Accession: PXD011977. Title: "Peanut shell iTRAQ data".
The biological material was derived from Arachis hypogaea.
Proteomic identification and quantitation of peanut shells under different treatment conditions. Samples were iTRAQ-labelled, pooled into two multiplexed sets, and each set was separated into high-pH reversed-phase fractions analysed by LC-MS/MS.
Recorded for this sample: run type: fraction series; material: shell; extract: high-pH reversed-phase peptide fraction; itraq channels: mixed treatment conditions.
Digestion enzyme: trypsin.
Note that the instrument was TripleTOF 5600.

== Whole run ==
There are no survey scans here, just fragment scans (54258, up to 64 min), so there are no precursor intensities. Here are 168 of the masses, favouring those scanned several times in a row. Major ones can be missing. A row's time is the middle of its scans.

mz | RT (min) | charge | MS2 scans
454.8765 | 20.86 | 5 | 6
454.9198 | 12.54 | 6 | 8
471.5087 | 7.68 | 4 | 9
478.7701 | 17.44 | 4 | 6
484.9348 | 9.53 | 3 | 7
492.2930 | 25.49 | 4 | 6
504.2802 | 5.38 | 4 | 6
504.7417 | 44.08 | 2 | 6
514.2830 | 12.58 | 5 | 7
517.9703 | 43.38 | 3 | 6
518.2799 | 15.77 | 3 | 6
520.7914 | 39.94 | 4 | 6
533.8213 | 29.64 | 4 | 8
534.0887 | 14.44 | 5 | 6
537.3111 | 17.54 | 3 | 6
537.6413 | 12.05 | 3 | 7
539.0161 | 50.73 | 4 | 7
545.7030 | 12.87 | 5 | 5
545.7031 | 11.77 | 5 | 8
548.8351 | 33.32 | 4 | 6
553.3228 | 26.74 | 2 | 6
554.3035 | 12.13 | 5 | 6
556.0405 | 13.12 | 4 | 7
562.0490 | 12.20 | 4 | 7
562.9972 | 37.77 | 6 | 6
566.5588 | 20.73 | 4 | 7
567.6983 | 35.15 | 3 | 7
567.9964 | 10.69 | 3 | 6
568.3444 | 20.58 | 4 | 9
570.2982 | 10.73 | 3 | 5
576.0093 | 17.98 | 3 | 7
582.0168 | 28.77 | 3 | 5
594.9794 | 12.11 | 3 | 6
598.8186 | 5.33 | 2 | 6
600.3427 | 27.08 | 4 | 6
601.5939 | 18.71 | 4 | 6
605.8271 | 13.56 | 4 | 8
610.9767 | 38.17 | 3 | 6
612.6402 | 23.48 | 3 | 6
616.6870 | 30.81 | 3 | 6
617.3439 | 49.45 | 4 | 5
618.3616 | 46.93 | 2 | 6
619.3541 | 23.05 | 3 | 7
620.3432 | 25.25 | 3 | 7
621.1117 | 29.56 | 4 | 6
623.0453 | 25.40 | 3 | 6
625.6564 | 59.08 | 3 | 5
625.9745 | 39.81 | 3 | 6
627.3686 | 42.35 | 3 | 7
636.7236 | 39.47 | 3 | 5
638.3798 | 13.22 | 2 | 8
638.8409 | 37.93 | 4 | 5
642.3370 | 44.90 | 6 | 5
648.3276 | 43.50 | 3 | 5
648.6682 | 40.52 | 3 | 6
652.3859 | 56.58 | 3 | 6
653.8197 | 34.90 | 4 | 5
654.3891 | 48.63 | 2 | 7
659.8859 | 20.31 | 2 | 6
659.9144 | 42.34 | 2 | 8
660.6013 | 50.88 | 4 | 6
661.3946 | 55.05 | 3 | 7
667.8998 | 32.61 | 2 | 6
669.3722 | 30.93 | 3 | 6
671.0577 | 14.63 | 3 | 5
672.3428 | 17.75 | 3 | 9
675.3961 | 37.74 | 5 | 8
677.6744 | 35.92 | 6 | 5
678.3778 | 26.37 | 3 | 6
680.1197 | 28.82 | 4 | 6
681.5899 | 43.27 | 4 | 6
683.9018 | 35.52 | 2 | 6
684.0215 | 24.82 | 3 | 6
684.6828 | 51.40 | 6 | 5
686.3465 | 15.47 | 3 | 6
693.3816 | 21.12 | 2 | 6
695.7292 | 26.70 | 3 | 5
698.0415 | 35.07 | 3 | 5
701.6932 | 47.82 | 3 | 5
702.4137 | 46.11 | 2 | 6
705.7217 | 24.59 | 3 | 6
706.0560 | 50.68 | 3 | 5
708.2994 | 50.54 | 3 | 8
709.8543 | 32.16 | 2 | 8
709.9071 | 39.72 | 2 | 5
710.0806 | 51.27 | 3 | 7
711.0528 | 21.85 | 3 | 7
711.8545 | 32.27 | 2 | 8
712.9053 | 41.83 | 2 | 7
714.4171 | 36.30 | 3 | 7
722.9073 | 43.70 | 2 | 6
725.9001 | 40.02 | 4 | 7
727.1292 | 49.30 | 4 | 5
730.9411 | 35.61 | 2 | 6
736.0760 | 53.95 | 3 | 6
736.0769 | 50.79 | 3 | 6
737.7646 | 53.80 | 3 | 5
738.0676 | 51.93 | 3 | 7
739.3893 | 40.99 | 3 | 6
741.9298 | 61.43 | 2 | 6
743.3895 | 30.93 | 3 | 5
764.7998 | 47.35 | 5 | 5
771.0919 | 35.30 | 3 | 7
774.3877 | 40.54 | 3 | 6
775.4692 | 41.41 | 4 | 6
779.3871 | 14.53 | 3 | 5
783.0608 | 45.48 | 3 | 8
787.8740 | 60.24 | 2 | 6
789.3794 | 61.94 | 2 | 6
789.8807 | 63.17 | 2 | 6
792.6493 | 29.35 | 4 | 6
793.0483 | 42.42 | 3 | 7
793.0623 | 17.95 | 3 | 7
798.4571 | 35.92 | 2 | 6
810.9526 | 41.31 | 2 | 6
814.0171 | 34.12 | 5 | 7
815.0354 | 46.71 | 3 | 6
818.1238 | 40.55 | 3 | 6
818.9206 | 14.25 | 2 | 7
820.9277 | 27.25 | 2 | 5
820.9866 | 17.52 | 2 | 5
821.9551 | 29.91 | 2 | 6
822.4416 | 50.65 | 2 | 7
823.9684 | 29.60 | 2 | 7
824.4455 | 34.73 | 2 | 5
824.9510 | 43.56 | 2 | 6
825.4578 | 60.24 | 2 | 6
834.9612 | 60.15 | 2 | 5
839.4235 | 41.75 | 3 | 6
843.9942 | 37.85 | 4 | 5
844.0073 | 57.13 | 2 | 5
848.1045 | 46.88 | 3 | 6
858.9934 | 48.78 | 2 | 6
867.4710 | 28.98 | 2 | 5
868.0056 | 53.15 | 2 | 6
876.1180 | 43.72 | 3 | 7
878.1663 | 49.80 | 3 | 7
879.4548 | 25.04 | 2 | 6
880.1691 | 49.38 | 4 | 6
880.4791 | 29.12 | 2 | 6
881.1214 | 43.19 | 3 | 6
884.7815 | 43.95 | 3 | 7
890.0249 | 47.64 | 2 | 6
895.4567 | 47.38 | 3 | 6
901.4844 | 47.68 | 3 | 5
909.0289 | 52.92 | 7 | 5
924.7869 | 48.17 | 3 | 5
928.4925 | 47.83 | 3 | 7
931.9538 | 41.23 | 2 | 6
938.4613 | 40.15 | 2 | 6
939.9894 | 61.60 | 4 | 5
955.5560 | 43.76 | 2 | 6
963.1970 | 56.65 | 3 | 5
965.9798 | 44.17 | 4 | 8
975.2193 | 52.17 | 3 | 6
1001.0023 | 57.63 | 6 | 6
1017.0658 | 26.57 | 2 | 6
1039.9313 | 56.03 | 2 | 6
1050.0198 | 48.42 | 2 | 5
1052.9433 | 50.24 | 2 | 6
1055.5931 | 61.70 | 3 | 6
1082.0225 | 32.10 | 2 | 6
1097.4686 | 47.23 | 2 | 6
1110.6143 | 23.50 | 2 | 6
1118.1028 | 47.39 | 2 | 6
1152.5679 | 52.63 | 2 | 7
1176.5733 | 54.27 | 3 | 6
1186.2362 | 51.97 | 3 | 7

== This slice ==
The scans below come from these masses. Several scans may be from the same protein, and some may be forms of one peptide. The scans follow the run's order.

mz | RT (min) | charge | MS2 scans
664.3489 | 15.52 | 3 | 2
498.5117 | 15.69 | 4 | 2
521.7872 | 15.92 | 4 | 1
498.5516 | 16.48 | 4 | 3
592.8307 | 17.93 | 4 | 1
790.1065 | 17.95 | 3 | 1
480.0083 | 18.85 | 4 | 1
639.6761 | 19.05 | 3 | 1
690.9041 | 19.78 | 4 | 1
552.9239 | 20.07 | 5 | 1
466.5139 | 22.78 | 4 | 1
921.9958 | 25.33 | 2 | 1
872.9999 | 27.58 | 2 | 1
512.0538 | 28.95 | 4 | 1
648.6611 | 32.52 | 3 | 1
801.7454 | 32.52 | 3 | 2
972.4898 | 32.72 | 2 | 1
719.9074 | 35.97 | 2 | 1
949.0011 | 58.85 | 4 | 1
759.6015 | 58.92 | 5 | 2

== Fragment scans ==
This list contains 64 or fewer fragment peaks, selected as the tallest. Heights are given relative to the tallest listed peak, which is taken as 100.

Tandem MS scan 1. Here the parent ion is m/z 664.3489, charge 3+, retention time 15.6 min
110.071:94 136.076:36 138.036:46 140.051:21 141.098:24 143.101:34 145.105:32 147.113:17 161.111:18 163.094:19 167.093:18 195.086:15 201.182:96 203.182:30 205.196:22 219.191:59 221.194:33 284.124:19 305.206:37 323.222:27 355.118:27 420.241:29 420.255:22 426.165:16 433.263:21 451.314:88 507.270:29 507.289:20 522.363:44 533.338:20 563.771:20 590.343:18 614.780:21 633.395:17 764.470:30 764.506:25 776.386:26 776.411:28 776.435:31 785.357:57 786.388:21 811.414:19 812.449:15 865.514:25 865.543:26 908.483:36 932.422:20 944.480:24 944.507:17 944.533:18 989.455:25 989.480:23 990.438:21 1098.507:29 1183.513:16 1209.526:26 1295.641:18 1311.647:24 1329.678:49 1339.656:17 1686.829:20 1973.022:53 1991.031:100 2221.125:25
Assignments: {"451.314": "y1 +K[iTRAQ8plex]", "522.363": "y2 +A", "764.470": "y4 +LE", "865.543": "y5 +T", "433.263": "y5 2+", "507.270": "b2 +[iTRAQ8plex]-SD", "785.357": "b4 +YD", "932.422": "b5 +F", "989.455": "b6 +G", "633.395": "y3-H2O", "1209.526": "b8-H2O", "1991.031": "precursor", "426.165": "internal YDF", "110.071": "Imm-H", "136.076": "Imm-Y"}
Putative peptide: [iTRAQ8plex]-SDYDFGHTLEAK[iTRAQ8plex] (prob. 0.98)

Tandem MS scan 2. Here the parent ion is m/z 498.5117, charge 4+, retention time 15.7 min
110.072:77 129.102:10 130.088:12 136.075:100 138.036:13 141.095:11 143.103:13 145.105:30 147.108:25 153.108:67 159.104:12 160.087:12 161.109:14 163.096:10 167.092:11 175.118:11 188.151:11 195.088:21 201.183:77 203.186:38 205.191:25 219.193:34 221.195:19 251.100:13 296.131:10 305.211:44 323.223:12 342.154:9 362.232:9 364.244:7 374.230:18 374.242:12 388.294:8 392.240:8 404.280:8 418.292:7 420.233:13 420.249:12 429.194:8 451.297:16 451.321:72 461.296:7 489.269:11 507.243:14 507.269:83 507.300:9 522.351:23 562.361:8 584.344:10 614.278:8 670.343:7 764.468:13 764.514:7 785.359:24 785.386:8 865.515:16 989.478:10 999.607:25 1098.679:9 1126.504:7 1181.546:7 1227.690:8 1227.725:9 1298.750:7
The same neutral mass as scan 1, at another charge and at about the same time. The peaks in common include scan 1's b2, b4, y1, y2 and y4.
Assignments: {"451.321": "y1 +K[iTRAQ8plex]", "522.351": "y2 +A", "764.468": "y4 +LE", "865.515": "y5 +T", "392.240": "b1 +[iTRAQ8plex]-S", "507.269": "b2 +D", "670.343": "b3 +Y", "785.359": "b4 +D", "1126.504": "b7 +FGH", "614.278": "b8 2+ +T", "374.230": "y4-NH3 2+", "489.269": "b2-H2O", "364.244": "a1", "296.131": "internal GHT", "342.154": "internal FGH", "110.072": "Imm-H", "136.075": "Imm-Y", "305.211": "tag ion"}
Putative peptide: [iTRAQ8plex]-SDYDFGHTLEAK[iTRAQ8plex] (prob. 0.99)

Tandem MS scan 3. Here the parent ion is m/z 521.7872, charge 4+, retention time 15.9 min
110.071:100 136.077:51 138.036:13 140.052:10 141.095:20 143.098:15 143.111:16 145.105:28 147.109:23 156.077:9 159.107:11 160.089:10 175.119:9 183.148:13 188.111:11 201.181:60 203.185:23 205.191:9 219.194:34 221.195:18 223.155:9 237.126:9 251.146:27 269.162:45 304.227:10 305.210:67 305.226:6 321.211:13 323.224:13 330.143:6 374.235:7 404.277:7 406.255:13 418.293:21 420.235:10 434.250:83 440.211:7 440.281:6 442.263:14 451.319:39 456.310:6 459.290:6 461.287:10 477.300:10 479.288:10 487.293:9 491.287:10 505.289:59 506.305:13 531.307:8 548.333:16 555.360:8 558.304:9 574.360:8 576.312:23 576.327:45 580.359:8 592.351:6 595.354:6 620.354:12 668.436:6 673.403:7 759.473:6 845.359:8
Assignments: {"269.162": "y2 +HI", "456.310": "y5 2+ +K[iTRAQ8plex]PI", "595.354": "y7 2+ +YD", "434.250": "b1 +[iTRAQ8plex]-E", "505.289": "b2 +A", "576.327": "b3 +A", "461.287": "y4-H2O", "406.255": "a1", "477.300": "a2", "548.333": "a3", "110.071": "Imm-H", "136.077": "Imm-Y"}
Putative peptide: [iTRAQ8plex]-EAAM[Oxidation]ATYDK[iTRAQ8plex]PIHI (prob. 0.98)

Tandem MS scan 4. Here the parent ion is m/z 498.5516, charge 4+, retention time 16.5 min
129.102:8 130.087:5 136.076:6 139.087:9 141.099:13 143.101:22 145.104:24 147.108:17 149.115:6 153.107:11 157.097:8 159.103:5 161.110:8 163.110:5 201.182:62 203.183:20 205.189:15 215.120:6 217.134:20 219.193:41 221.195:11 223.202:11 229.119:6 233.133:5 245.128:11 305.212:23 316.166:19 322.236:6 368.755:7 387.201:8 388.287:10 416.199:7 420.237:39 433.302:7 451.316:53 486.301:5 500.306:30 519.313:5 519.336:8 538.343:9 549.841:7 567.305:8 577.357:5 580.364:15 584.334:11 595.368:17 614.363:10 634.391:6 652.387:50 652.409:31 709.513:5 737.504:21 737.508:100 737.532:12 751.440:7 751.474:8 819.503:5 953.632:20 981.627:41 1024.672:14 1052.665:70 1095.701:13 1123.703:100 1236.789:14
Assignments: {"451.316": "y1 +K[iTRAQ8plex]", "580.364": "y2 +E", "420.237": "b1 +[iTRAQ8plex]-D", "567.305": "b2 +F", "500.306": "b3 2+ +K[iTRAQ8plex]", "549.841": "b4 2+ +V", "614.363": "b5 2+ +E", "433.302": "y1-H2O", "305.212": "tag ion"}
Putative peptide: [iTRAQ8plex]-DFK[iTRAQ8plex]VEALEK[iTRAQ8plex] (prob. 0.90)
Probably mixed in: [iTRAQ8plex]-K[iTRAQ8plex]PFAAIVGGSK[iTRAQ8plex], charge 4, m/z 497.56; its peaks: y3 595.368, y4 652.387, b3 981.627, b4 1052.665, b5 1123.703, b6 1236.789

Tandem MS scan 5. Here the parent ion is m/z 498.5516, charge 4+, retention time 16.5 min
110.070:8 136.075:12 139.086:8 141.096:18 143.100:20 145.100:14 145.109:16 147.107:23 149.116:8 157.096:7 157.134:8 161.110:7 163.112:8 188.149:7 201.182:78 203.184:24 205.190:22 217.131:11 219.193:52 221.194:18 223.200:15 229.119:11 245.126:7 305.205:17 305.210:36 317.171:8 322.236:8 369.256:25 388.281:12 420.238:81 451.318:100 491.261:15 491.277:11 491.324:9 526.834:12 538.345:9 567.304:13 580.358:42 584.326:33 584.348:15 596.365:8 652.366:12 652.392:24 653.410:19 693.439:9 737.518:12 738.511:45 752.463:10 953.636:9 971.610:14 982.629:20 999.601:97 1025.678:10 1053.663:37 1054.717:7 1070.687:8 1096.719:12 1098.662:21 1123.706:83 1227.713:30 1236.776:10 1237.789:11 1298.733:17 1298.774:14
The same precursor as scan 4 and at about the same time. The peaks in common include scan 4's b1, b2, y1 and y2.
Assignments: {"451.318": "y1 +K[iTRAQ8plex]", "580.358": "y2 +E", "693.439": "y3 +L", "420.238": "b1 +[iTRAQ8plex]-D", "567.304": "b2 +F", "999.601": "b3 +K[iTRAQ8plex]", "1098.662": "b4 +V", "1227.713": "b5 +E", "1298.733": "b6 +A", "971.610": "a3", "305.210": "tag ion"}
Putative peptide: [iTRAQ8plex]-DFK[iTRAQ8plex]VEALEK[iTRAQ8plex] (prob. 0.99)

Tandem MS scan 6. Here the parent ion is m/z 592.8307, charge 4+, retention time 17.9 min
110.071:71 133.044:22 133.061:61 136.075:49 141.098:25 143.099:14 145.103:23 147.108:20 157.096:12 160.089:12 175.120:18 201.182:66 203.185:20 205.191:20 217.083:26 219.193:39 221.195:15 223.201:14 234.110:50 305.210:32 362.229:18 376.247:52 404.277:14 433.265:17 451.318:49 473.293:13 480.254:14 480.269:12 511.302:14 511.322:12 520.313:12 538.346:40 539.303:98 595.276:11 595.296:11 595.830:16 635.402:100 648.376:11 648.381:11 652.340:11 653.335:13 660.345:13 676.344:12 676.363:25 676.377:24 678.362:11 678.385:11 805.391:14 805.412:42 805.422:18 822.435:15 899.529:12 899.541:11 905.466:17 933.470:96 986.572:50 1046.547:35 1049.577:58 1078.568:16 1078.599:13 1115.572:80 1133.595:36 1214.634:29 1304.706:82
Assignments: {"451.318": "y1 +K[iTRAQ8plex]", "538.346": "y2 +S", "635.402": "y3 +P", "805.422": "y12 2+", "595.830": "b9 2+", "1304.706": "b10 +N", "899.541": "b7-H2O", "133.044": "Imm-C(cam)", "305.210": "tag ion"}
Putative peptide: [iTRAQ8plex]-RGALGGTC[Carbamidomethyl]LNVGC[Carbamidomethyl]IPSK[iTRAQ8plex] (prob. 0.90)

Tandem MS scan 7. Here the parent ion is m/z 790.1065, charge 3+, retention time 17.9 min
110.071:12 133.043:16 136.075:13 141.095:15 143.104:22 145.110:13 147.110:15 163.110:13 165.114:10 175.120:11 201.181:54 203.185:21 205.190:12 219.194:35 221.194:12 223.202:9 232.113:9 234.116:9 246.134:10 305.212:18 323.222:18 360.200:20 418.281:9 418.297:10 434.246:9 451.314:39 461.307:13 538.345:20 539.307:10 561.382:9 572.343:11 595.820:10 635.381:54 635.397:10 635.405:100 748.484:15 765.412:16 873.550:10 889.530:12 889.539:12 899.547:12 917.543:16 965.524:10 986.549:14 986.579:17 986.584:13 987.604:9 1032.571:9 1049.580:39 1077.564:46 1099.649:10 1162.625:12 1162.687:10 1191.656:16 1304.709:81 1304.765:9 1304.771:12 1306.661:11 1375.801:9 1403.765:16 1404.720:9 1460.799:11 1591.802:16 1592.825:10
The same neutral mass as scan 6, at another charge and at about the same time. The peaks in common include that scan's b9 2+, b10, y1, y2 and y3.
Assignments: {"451.314": "y1 +K[iTRAQ8plex]", "538.345": "y2 +S", "635.405": "y3 +P", "748.484": "y4 +I", "965.524": "y6 +GC[Carbamidomethyl]", "461.307": "b1 +[iTRAQ8plex]-R", "917.543": "b7", "1077.564": "b8 +C[Carbamidomethyl]", "595.820": "b9 2+ +L", "1304.709": "b10 +N", "1403.765": "b11 +V", "1460.799": "b12 +G", "1591.802": "y12-H2O", "1592.825": "y12-NH3", "572.343": "b3-NH3", "899.547": "b7-H2O", "561.382": "a3", "1049.580": "a8", "133.043": "Imm-C(cam)", "305.212": "tag ion"}
Putative peptide: [iTRAQ8plex]-RGALGGTC[Carbamidomethyl]LNVGC[Carbamidomethyl]IPSK[iTRAQ8plex] (prob. 0.99)

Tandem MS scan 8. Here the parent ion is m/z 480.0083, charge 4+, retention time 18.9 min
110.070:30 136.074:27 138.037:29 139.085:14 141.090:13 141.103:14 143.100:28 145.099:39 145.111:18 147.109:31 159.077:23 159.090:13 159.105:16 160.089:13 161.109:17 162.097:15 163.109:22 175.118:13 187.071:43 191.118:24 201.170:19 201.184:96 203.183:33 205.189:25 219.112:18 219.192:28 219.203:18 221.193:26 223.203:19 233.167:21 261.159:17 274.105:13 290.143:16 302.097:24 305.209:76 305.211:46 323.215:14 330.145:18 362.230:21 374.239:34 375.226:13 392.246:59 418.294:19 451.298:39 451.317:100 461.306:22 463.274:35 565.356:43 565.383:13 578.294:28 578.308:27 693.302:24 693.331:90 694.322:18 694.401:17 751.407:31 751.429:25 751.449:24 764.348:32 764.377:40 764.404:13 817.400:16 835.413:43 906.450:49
Assignments: {"451.317": "y1 +K[iTRAQ8plex]", "565.356": "y2 +N", "694.401": "y3 +E", "751.429": "y4 +G", "392.246": "b1 +[iTRAQ8plex]-S", "463.274": "b2 +A", "578.308": "b3 +D", "693.331": "b4 +D", "764.377": "b5 +A", "835.413": "b6 +A", "906.450": "b7 +A", "817.400": "b6-H2O", "302.097": "internal ADD", "305.211": "tag ion"}
Putative peptide: [iTRAQ8plex]-SADDAAAFIGENK[iTRAQ8plex] (prob. 0.99)

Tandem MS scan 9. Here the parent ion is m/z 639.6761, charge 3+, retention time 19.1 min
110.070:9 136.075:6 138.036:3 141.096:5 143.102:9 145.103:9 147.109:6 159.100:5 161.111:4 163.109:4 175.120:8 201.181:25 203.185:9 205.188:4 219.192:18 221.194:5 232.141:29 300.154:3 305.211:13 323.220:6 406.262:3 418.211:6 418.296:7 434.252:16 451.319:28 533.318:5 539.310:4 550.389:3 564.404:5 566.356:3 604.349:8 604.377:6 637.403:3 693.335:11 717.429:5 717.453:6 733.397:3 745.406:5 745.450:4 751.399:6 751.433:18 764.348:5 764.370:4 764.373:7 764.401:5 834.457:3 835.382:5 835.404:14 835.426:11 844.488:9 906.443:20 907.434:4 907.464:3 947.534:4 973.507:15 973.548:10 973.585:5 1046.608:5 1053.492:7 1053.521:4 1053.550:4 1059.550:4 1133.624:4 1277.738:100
The same neutral mass as scan 8, at another charge and at about the same time. Shared peaks include that scan's b4, b5, b6, b7, y1 and y4.
Assignments: {"451.319": "y1 +K[iTRAQ8plex]", "751.433": "y4 +GEN", "693.335": "b4", "764.373": "b5 +A", "835.404": "b6 +A", "906.443": "b7 +A", "1053.521": "b8 +F", "305.211": "tag ion"}
Putative peptide: [iTRAQ8plex]-SADDAAAFIGENK[iTRAQ8plex] (prob. 0.99)

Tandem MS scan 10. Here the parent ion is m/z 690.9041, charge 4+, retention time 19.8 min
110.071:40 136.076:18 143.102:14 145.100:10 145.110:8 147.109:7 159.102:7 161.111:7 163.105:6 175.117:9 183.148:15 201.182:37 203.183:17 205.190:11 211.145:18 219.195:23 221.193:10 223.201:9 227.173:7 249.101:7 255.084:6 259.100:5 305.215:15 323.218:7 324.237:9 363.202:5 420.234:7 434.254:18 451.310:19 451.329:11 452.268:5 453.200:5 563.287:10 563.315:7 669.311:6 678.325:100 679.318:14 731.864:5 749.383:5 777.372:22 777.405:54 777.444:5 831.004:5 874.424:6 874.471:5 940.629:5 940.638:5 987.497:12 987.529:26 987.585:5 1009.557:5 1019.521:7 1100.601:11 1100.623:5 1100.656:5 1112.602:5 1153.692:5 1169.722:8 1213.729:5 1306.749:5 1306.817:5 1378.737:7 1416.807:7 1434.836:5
Assignments: {"451.310": "y1 +K[iTRAQ8plex]", "940.638": "y3 +GK[iTRAQ8plex]", "1169.722": "y5 +ND", "1306.749": "y6 +H", "1434.836": "y7 +Q", "831.004": "y9 2+ +II", "434.254": "b1 +[iTRAQ8plex]-E", "563.287": "b2 +E", "678.325": "b3 +D", "777.405": "b4 +V", "987.529": "b6 +PL", "1100.623": "b7 +I", "1416.807": "y7-H2O", "110.071": "Imm-H", "305.215": "tag ion"}
Putative peptide: [iTRAQ8plex]-EEDVPLIIIQHNDGK[iTRAQ8plex]K[iTRAQ8plex] (prob. 0.99)

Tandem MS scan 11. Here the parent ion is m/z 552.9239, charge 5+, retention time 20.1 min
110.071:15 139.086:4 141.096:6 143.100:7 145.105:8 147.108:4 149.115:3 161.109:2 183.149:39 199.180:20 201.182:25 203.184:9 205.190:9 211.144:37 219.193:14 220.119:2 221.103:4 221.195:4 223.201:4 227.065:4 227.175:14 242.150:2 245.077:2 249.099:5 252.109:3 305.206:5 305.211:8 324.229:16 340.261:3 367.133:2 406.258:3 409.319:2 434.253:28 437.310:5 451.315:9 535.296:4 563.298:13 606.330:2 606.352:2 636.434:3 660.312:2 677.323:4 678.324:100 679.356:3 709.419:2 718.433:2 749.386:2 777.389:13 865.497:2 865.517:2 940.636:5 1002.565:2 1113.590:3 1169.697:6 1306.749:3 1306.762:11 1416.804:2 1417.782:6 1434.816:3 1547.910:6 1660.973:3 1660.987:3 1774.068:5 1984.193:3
Same neutral mass as scan 10, at another charge and at about the same time. The peaks in common include scan 10's b2, b3, b4, y1, y3, y5, y6 and y7.
Assignments: {"451.315": "y1 +K[iTRAQ8plex]", "940.636": "y3 +GK[iTRAQ8plex]", "1169.697": "y5 +ND", "1306.762": "y6 +H", "1434.816": "y7 +Q", "1547.910": "y8 +I", "1660.987": "y9 +I", "1774.068": "y10 +I", "1984.193": "y12 +PL", "434.253": "b1 +[iTRAQ8plex]-E", "563.298": "b2 +E", "678.324": "b3 +D", "777.389": "b4 +V", "1416.804": "y7-H2O", "1417.782": "y7-NH3", "660.312": "b3-H2O", "406.258": "a1", "535.296": "a2", "183.149": "internal PL-CO", "199.180": "internal LI-CO", "211.144": "internal PL", "227.065": "internal ED-H2O", "227.175": "internal LI", "242.150": "internal IQ", "245.077": "internal ED", "252.109": "internal HN", "324.229": "internal PLI", "340.261": "internal LII", "367.133": "internal HND", "437.310": "internal PLII", "110.071": "Imm-H", "305.211": "tag ion"}
Putative peptide: [iTRAQ8plex]-EEDVPLIIIQHNDGK[iTRAQ8plex]K[iTRAQ8plex] (prob. 0.99)

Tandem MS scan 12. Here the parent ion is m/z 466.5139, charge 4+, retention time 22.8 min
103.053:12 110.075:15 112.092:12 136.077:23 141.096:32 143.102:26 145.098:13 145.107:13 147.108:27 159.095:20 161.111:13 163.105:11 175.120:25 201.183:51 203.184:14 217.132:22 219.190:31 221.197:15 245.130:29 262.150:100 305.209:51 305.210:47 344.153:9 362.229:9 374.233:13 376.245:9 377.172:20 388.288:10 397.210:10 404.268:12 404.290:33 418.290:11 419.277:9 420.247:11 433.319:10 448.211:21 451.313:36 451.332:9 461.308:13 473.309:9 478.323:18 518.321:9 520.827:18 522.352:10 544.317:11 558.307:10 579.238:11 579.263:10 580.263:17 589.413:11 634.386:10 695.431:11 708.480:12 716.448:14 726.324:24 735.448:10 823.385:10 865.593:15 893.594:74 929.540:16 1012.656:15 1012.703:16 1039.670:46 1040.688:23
Assignments: {"175.120": "y1 +R", "262.150": "y2 +S", "377.172": "y3 +N[Deamidated]", "448.211": "y4 +A", "579.263": "y5 +M", "726.324": "y6 +F", "823.385": "y7 +P", "461.308": "b2 +[iTRAQ8plex]-VG", "893.594": "b3 +K[iTRAQ8plex]", "1040.688": "b4 +F", "634.386": "b6-NH3 2+", "865.593": "a3"}
Putative peptide: [iTRAQ8plex]-VGK[iTRAQ8plex]FPFMAN[Deamidated]SR (prob. 0.99)

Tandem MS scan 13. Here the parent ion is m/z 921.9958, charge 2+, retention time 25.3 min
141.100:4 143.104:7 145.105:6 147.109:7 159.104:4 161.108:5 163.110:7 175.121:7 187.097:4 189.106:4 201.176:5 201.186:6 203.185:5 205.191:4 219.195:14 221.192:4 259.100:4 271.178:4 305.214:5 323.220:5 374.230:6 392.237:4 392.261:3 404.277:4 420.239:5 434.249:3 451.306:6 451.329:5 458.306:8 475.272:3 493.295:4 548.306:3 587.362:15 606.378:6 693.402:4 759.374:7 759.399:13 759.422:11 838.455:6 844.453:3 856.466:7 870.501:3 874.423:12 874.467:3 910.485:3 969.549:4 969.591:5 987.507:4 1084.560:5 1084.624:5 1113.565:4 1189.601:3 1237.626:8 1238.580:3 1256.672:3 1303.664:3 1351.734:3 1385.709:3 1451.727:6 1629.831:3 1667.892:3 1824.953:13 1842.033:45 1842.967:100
Assignments: {"175.121": "y1 +R", "458.306": "y4 +GIL", "587.362": "y5 +E", "759.399": "y7 +GD", "874.423": "y8 +D", "987.507": "y9 +I", "1237.626": "y11 +SY", "1451.727": "y13 +TI", "493.295": "b2 +[iTRAQ8plex]-ST", "606.378": "b3 +I", "693.402": "b4 +S", "856.466": "b5 +Y", "969.549": "b6 +I", "271.178": "y2-NH3", "838.455": "b5-H2O", "1842.967": "precursor", "305.214": "tag ion"}
Putative peptide: [iTRAQ8plex]-STISYIDGDEGILR (prob. 0.99)

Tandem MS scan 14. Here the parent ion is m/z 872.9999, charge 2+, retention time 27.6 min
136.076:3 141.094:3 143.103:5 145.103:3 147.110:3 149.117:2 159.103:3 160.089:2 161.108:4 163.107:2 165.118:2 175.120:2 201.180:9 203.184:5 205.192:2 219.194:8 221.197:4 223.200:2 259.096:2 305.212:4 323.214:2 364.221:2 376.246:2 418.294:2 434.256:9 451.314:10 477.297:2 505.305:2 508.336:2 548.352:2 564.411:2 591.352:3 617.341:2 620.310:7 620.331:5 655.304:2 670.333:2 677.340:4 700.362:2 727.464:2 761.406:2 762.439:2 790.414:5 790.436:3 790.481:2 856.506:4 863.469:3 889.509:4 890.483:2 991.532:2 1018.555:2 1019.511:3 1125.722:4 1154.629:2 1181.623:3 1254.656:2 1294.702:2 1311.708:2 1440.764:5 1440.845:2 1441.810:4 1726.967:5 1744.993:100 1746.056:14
Assignments: {"451.314": "y1 +K[iTRAQ8plex]", "564.411": "y2 +L", "727.464": "y3 +Y", "856.506": "y4 +E", "434.256": "b1 +[iTRAQ8plex]-E", "620.310": "b3 +AD", "677.340": "b4 +G", "790.436": "b5 +I", "889.509": "b6 +V", "1018.555": "b7 +E", "1294.702": "b9 +YL", "477.297": "a2", "1744.993": "precursor", "136.076": "Imm-Y", "305.212": "tag ion"}
Putative peptide: [iTRAQ8plex]-EADGIVEYLK[iTRAQ8plex] (prob. 0.99)

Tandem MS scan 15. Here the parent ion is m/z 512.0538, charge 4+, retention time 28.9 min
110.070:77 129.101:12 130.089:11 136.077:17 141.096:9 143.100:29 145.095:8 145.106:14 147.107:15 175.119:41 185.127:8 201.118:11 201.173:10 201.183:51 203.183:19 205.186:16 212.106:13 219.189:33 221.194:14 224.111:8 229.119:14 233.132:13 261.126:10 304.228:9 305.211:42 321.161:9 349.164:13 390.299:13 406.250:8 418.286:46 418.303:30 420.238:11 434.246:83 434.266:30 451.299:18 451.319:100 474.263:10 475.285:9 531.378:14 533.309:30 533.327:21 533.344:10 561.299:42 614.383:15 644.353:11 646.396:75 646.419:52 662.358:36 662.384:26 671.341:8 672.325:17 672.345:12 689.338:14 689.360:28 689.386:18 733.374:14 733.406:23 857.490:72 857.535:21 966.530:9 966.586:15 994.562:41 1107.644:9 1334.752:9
Assignments: {"451.319": "y1 +K[iTRAQ8plex]", "614.383": "y2 +Y", "418.303": "b1 +[iTRAQ8plex]-L", "531.378": "b2 +L", "646.419": "b3 +D", "857.490": "b5 +PN", "994.562": "b6 +H", "1107.644": "b7 +I", "1334.752": "b9 +LN", "390.299": "a1", "349.164": "internal PNH", "110.070": "Imm-H", "136.077": "Imm-Y", "305.211": "tag ion"}
Putative peptide: [iTRAQ8plex]-LLDPNHILNPYK[iTRAQ8plex] (prob. 0.99)

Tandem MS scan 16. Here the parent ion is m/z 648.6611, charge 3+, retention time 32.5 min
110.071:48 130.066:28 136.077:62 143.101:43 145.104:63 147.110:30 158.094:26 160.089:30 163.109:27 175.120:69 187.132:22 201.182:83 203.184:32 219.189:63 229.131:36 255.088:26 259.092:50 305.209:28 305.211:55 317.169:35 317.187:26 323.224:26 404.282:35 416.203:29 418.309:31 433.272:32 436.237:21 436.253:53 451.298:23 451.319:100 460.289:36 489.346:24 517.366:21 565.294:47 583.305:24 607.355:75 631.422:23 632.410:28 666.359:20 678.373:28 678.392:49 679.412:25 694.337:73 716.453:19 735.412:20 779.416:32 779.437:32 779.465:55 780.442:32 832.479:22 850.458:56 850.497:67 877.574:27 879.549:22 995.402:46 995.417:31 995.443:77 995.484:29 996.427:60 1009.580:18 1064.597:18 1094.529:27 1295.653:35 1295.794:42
Assignments: {"175.120": "y1 +R", "460.289": "y4 +TLA", "607.355": "y5 +F", "678.392": "y6 +A", "779.437": "y7 +T", "436.253": "b1 +[iTRAQ8plex]-M", "565.294": "b2 +E", "694.337": "b3 +E", "995.417": "b6 +EGD", "158.094": "y1-NH3", "229.131": "y2-NH3", "305.211": "tag ion", "780.442": "y7 13C"}
Putative peptide: [iTRAQ8plex]-MEEEGDVATAFTLAR (prob. 0.99)

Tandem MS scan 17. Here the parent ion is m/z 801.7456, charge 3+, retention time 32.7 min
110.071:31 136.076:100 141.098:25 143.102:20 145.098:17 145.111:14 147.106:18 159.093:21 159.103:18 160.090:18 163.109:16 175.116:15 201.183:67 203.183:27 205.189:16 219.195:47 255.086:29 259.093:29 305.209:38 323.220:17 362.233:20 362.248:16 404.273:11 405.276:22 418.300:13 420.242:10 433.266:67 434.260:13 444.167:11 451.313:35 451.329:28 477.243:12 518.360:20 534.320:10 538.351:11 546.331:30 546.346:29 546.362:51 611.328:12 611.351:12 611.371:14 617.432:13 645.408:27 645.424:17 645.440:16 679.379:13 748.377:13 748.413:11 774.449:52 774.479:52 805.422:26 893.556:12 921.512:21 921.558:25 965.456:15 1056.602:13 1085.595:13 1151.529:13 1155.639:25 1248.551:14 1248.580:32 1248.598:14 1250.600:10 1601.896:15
Assignments: {"451.313": "y1 +K[iTRAQ8plex]", "611.351": "y2 +C[Carbamidomethyl]", "748.413": "y3 +H", "805.422": "y4 +G", "965.456": "y5 +C[Carbamidomethyl]", "1151.529": "y6 +W", "1248.598": "y7 +P", "362.233": "b1 +[iTRAQ8plex]-G", "433.266": "b2 +A", "546.362": "b3 +L", "645.424": "b4 +V", "774.479": "b5 +E", "1155.639": "b8 +FYA", "405.276": "a2", "518.360": "a3", "617.432": "a4", "444.167": "internal PWC[Carbamidomethyl]", "110.071": "Imm-H", "136.076": "Imm-Y", "159.093": "Imm-W"}
Putative peptide: [iTRAQ8plex]-GALVEFYAPWC[Carbamidomethyl]GHC[Carbamidomethyl]K[iTRAQ8plex] (prob. 0.99)

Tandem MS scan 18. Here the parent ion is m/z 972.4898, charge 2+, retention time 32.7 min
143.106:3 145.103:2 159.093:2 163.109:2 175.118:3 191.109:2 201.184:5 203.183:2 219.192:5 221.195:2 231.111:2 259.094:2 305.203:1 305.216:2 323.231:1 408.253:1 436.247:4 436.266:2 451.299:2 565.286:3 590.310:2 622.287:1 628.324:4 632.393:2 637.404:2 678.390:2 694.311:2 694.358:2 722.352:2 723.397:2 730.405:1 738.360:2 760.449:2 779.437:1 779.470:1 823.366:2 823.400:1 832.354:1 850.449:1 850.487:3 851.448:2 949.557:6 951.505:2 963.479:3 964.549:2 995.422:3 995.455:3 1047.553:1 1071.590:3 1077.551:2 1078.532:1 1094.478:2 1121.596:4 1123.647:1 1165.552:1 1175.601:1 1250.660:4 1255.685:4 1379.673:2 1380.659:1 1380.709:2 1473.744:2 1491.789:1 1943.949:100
Same neutral mass as scan 16, at another charge and at about the same time. Recurring here: that scan's b1, b2, b6, y1, y6 and y7.
Assignments: {"175.118": "y1 +R", "678.390": "y6", "779.437": "y7 +T", "850.487": "y8 +A", "949.557": "y9 +V", "1121.596": "y11 +GD", "1250.660": "y12 +E", "1379.673": "y13 +E", "436.247": "b1 +[iTRAQ8plex]-M", "565.286": "b2 +E", "823.366": "b4 +EE", "995.422": "b6 +GD", "1094.478": "b7 +V", "1165.552": "b8 +A", "1047.553": "y10-NH3", "408.253": "a1", "963.479": "precursor-H2O 2+", "1943.949": "precursor"}
Putative peptide: [iTRAQ8plex]-MEEEGDVATAFTLAR (prob. 0.99)

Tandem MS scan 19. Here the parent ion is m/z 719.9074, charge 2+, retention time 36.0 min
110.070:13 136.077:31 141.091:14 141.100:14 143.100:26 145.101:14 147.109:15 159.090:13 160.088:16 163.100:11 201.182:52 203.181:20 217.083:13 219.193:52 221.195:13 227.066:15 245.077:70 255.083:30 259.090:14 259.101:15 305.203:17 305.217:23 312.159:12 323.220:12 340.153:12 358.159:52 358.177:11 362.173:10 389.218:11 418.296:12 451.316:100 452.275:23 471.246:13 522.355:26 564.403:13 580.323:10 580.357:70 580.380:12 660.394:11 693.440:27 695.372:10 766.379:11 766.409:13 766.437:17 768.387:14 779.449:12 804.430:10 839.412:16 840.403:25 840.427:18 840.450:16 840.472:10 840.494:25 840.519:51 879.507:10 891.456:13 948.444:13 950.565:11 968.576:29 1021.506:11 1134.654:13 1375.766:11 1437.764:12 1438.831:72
Assignments: {"451.316": "y1 +K[iTRAQ8plex]", "580.357": "y2 +E", "693.440": "y3 +I", "840.519": "y4 +F", "968.576": "y5 +Q", "245.077": "b2 +ED", "358.159": "b3 +I", "471.246": "b4 +I", "950.565": "y5-H2O", "227.066": "b2-H2O", "340.153": "b3-H2O", "217.083": "a2", "389.218": "internal IQF"}
Putative peptide: EDIIQFIEK[iTRAQ8plex] (prob. 0.99)

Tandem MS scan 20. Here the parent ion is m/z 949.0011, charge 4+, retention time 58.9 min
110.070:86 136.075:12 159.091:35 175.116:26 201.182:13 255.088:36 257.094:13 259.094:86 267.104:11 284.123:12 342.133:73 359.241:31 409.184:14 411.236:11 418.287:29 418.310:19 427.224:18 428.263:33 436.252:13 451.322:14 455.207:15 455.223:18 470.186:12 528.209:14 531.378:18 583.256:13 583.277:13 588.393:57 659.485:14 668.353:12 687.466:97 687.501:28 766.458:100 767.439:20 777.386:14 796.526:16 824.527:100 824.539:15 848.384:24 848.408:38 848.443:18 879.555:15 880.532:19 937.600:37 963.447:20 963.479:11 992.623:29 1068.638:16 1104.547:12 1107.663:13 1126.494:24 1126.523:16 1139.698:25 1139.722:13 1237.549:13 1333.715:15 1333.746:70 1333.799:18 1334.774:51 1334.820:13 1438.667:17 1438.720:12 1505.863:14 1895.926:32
Assignments: {"175.116": "y1 +R", "359.241": "y3 +IA", "777.386": "y7", "848.408": "y8 +A", "963.447": "y9 +D", "1126.494": "y10 +Y", "1438.667": "y13 +ALQ", "418.287": "b1 +[iTRAQ8plex]-I", "531.378": "b2 +L", "588.393": "b3 +G", "687.466": "b4 +V", "824.527": "b5 +H", "937.600": "b6 +I", "1068.638": "b7 +M", "1139.698": "b8 +A", "1237.549": "y11-NH3", "1333.746": "b10-NH3", "796.526": "a5", "409.184": "internal HEAA", "110.070": "Imm-H", "136.075": "Imm-Y"}
Putative peptide: [iTRAQ8plex]-ILGVHIMAPNAGELIHEAAIALQYDASSEDIAR (prob. 0.90)

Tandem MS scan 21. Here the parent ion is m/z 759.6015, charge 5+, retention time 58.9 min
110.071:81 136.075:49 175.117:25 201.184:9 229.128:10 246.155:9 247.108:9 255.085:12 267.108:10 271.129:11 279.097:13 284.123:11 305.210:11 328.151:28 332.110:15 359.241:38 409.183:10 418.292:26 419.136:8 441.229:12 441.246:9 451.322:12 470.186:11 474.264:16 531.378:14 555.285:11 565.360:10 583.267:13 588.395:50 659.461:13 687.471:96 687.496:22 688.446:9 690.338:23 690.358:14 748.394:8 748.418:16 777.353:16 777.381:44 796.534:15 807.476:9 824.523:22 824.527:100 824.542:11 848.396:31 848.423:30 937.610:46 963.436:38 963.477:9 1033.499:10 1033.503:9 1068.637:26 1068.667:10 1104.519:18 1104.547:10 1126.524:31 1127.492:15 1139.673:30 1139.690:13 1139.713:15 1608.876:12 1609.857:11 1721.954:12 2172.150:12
Against scan 20, this peptide measures about 1.00 Da heavier. Shared peaks include that scan's b5, b6, b8, y1, y3, y7, y8 and y9.
Assignments: {"175.117": "y1 +R", "246.155": "y2 +A", "359.241": "y3 +I", "474.264": "y4 +D", "690.338": "y6 +SE", "777.381": "y7 +S", "848.423": "y8 +A", "963.436": "y9 +D", "418.292": "b1 +[iTRAQ8plex]-I", "531.378": "b2 +L", "588.395": "b3 +G", "687.471": "b4 +V", "824.527": "b5 +H", "937.610": "b6 +I", "1068.667": "b7 +M", "1139.690": "b8 +A", "1608.876": "b13", "1721.954": "b14 +L", "2172.150": "b18", "748.418": "b19 3+ +A", "229.128": "y2-NH3", "796.534": "a5", "267.108": "internal HE", "279.097": "internal YD", "284.123": "internal APN[Deamidated]", "332.110": "internal SED", "409.183": "internal HEAA", "470.186": "internal PN[Deamidated]AGE", "583.267": "internal PN[Deamidated]AGEL", "110.071": "Imm-H", "136.075": "Imm-Y", "305.210": "tag ion"}
Putative peptide: [iTRAQ8plex]-ILGVHIMAPN[Deamidated]AGELIHEAAIALQYDASSEDIAR (prob. 0.85)

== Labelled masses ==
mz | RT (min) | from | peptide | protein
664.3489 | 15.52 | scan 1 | [iTRAQ8plex]-SDYDFGHTLEAK[iTRAQ8plex] | Protein disulfide-isomerase (A0A445C9Y8)
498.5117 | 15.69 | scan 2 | [iTRAQ8plex]-SDYDFGHTLEAK[iTRAQ8plex] | Protein disulfide-isomerase (A0A445C9Y8)
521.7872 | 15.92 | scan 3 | [iTRAQ8plex]-EAAM[Oxidation]ATYDK[iTRAQ8plex]PIHI | Dihydrolipoyl dehydrogenase (A0A445AW73)
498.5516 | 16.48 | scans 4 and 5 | [iTRAQ8plex]-DFK[iTRAQ8plex]VEALEK[iTRAQ8plex] | Protein disulfide-isomerase (A0A445C9Y8)
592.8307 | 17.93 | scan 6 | [iTRAQ8plex]-RGALGGTC[Carbamidomethyl]LNVGC[Carbamidomethyl]IPSK[iTRAQ8plex] | Dihydrolipoyl dehydrogenase (A0A445AW73)
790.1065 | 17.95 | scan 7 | [iTRAQ8plex]-RGALGGTC[Carbamidomethyl]LNVGC[Carbamidomethyl]IPSK[iTRAQ8plex] | Dihydrolipoyl dehydrogenase (A0A445AW73)
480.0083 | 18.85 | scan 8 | [iTRAQ8plex]-SADDAAAFIGENK[iTRAQ8plex] | Protein disulfide-isomerase (A0A445C9Y8)
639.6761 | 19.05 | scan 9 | [iTRAQ8plex]-SADDAAAFIGENK[iTRAQ8plex] | Protein disulfide-isomerase (A0A445C9Y8)
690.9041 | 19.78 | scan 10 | [iTRAQ8plex]-EEDVPLIIIQHNDGK[iTRAQ8plex]K[iTRAQ8plex] | Protein disulfide-isomerase (A0A445C9Y8)
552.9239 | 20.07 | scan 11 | [iTRAQ8plex]-EEDVPLIIIQHNDGK[iTRAQ8plex]K[iTRAQ8plex] | Protein disulfide-isomerase (A0A445C9Y8)
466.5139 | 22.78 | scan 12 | [iTRAQ8plex]-VGK[iTRAQ8plex]FPFMAN[Deamidated]SR | Dihydrolipoyl dehydrogenase (A0A445AW73)
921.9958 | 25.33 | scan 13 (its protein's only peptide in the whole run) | [iTRAQ8plex]-STISYIDGDEGILR | Citrate synthase (A0A445C3L9) (rests on one peptide)
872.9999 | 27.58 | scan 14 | [iTRAQ8plex]-EADGIVEYLK[iTRAQ8plex] | Protein disulfide-isomerase (A0A445C9Y8)
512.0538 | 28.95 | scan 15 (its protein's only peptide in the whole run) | [iTRAQ8plex]-LLDPNHILNPYK[iTRAQ8plex] | D-2-hydroxyglutarate dehydrogenase (A0A444WRD4) (rests on one peptide)
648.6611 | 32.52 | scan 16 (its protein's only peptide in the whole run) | [iTRAQ8plex]-MEEEGDVATAFTLAR | ribose-phosphate diphosphokinase (A0A444YEU5) (rests on one peptide)
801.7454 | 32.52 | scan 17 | [iTRAQ8plex]-GALVEFYAPWC[Carbamidomethyl]GHC[Carbamidomethyl]K[iTRAQ8plex] | a variant or close relative of Protein disulfide-isomerase (A0A445C9Y8)
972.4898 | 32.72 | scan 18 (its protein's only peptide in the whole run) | [iTRAQ8plex]-MEEEGDVATAFTLAR | ribose-phosphate diphosphokinase (A0A444YEU5) (rests on one peptide)
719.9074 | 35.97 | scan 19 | EDIIQFIEK[iTRAQ8plex] | Protein disulfide-isomerase (A0A445C9Y8)
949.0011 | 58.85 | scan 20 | [iTRAQ8plex]-ILGVHIMAPNAGELIHEAAIALQYDASSEDIAR | Dihydrolipoyl dehydrogenase (A0A445AW73)
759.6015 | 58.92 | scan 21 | [iTRAQ8plex]-ILGVHIMAPN[Deamidated]AGELIHEAAIALQYDASSEDIAR | Dihydrolipoyl dehydrogenase (A0A445AW73)

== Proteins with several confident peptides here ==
- Scans 1, 2, 4, 5, 8, 9, 10, 11, 14, 17 and 19: 7 peptides of Protein disulfide-isomerase (Ahy_A07g033739, A0A445C9Y8) or of its close relatives.
- Scans 3, 6, 7, 12, 20 and 21: 4 peptides of Dihydrolipoyl dehydrogenase (Ahy_B01g055422, A0A445AW73). These scans cover residues 77-93, 419-429, 451-483 and 497-509 of its 509 residues.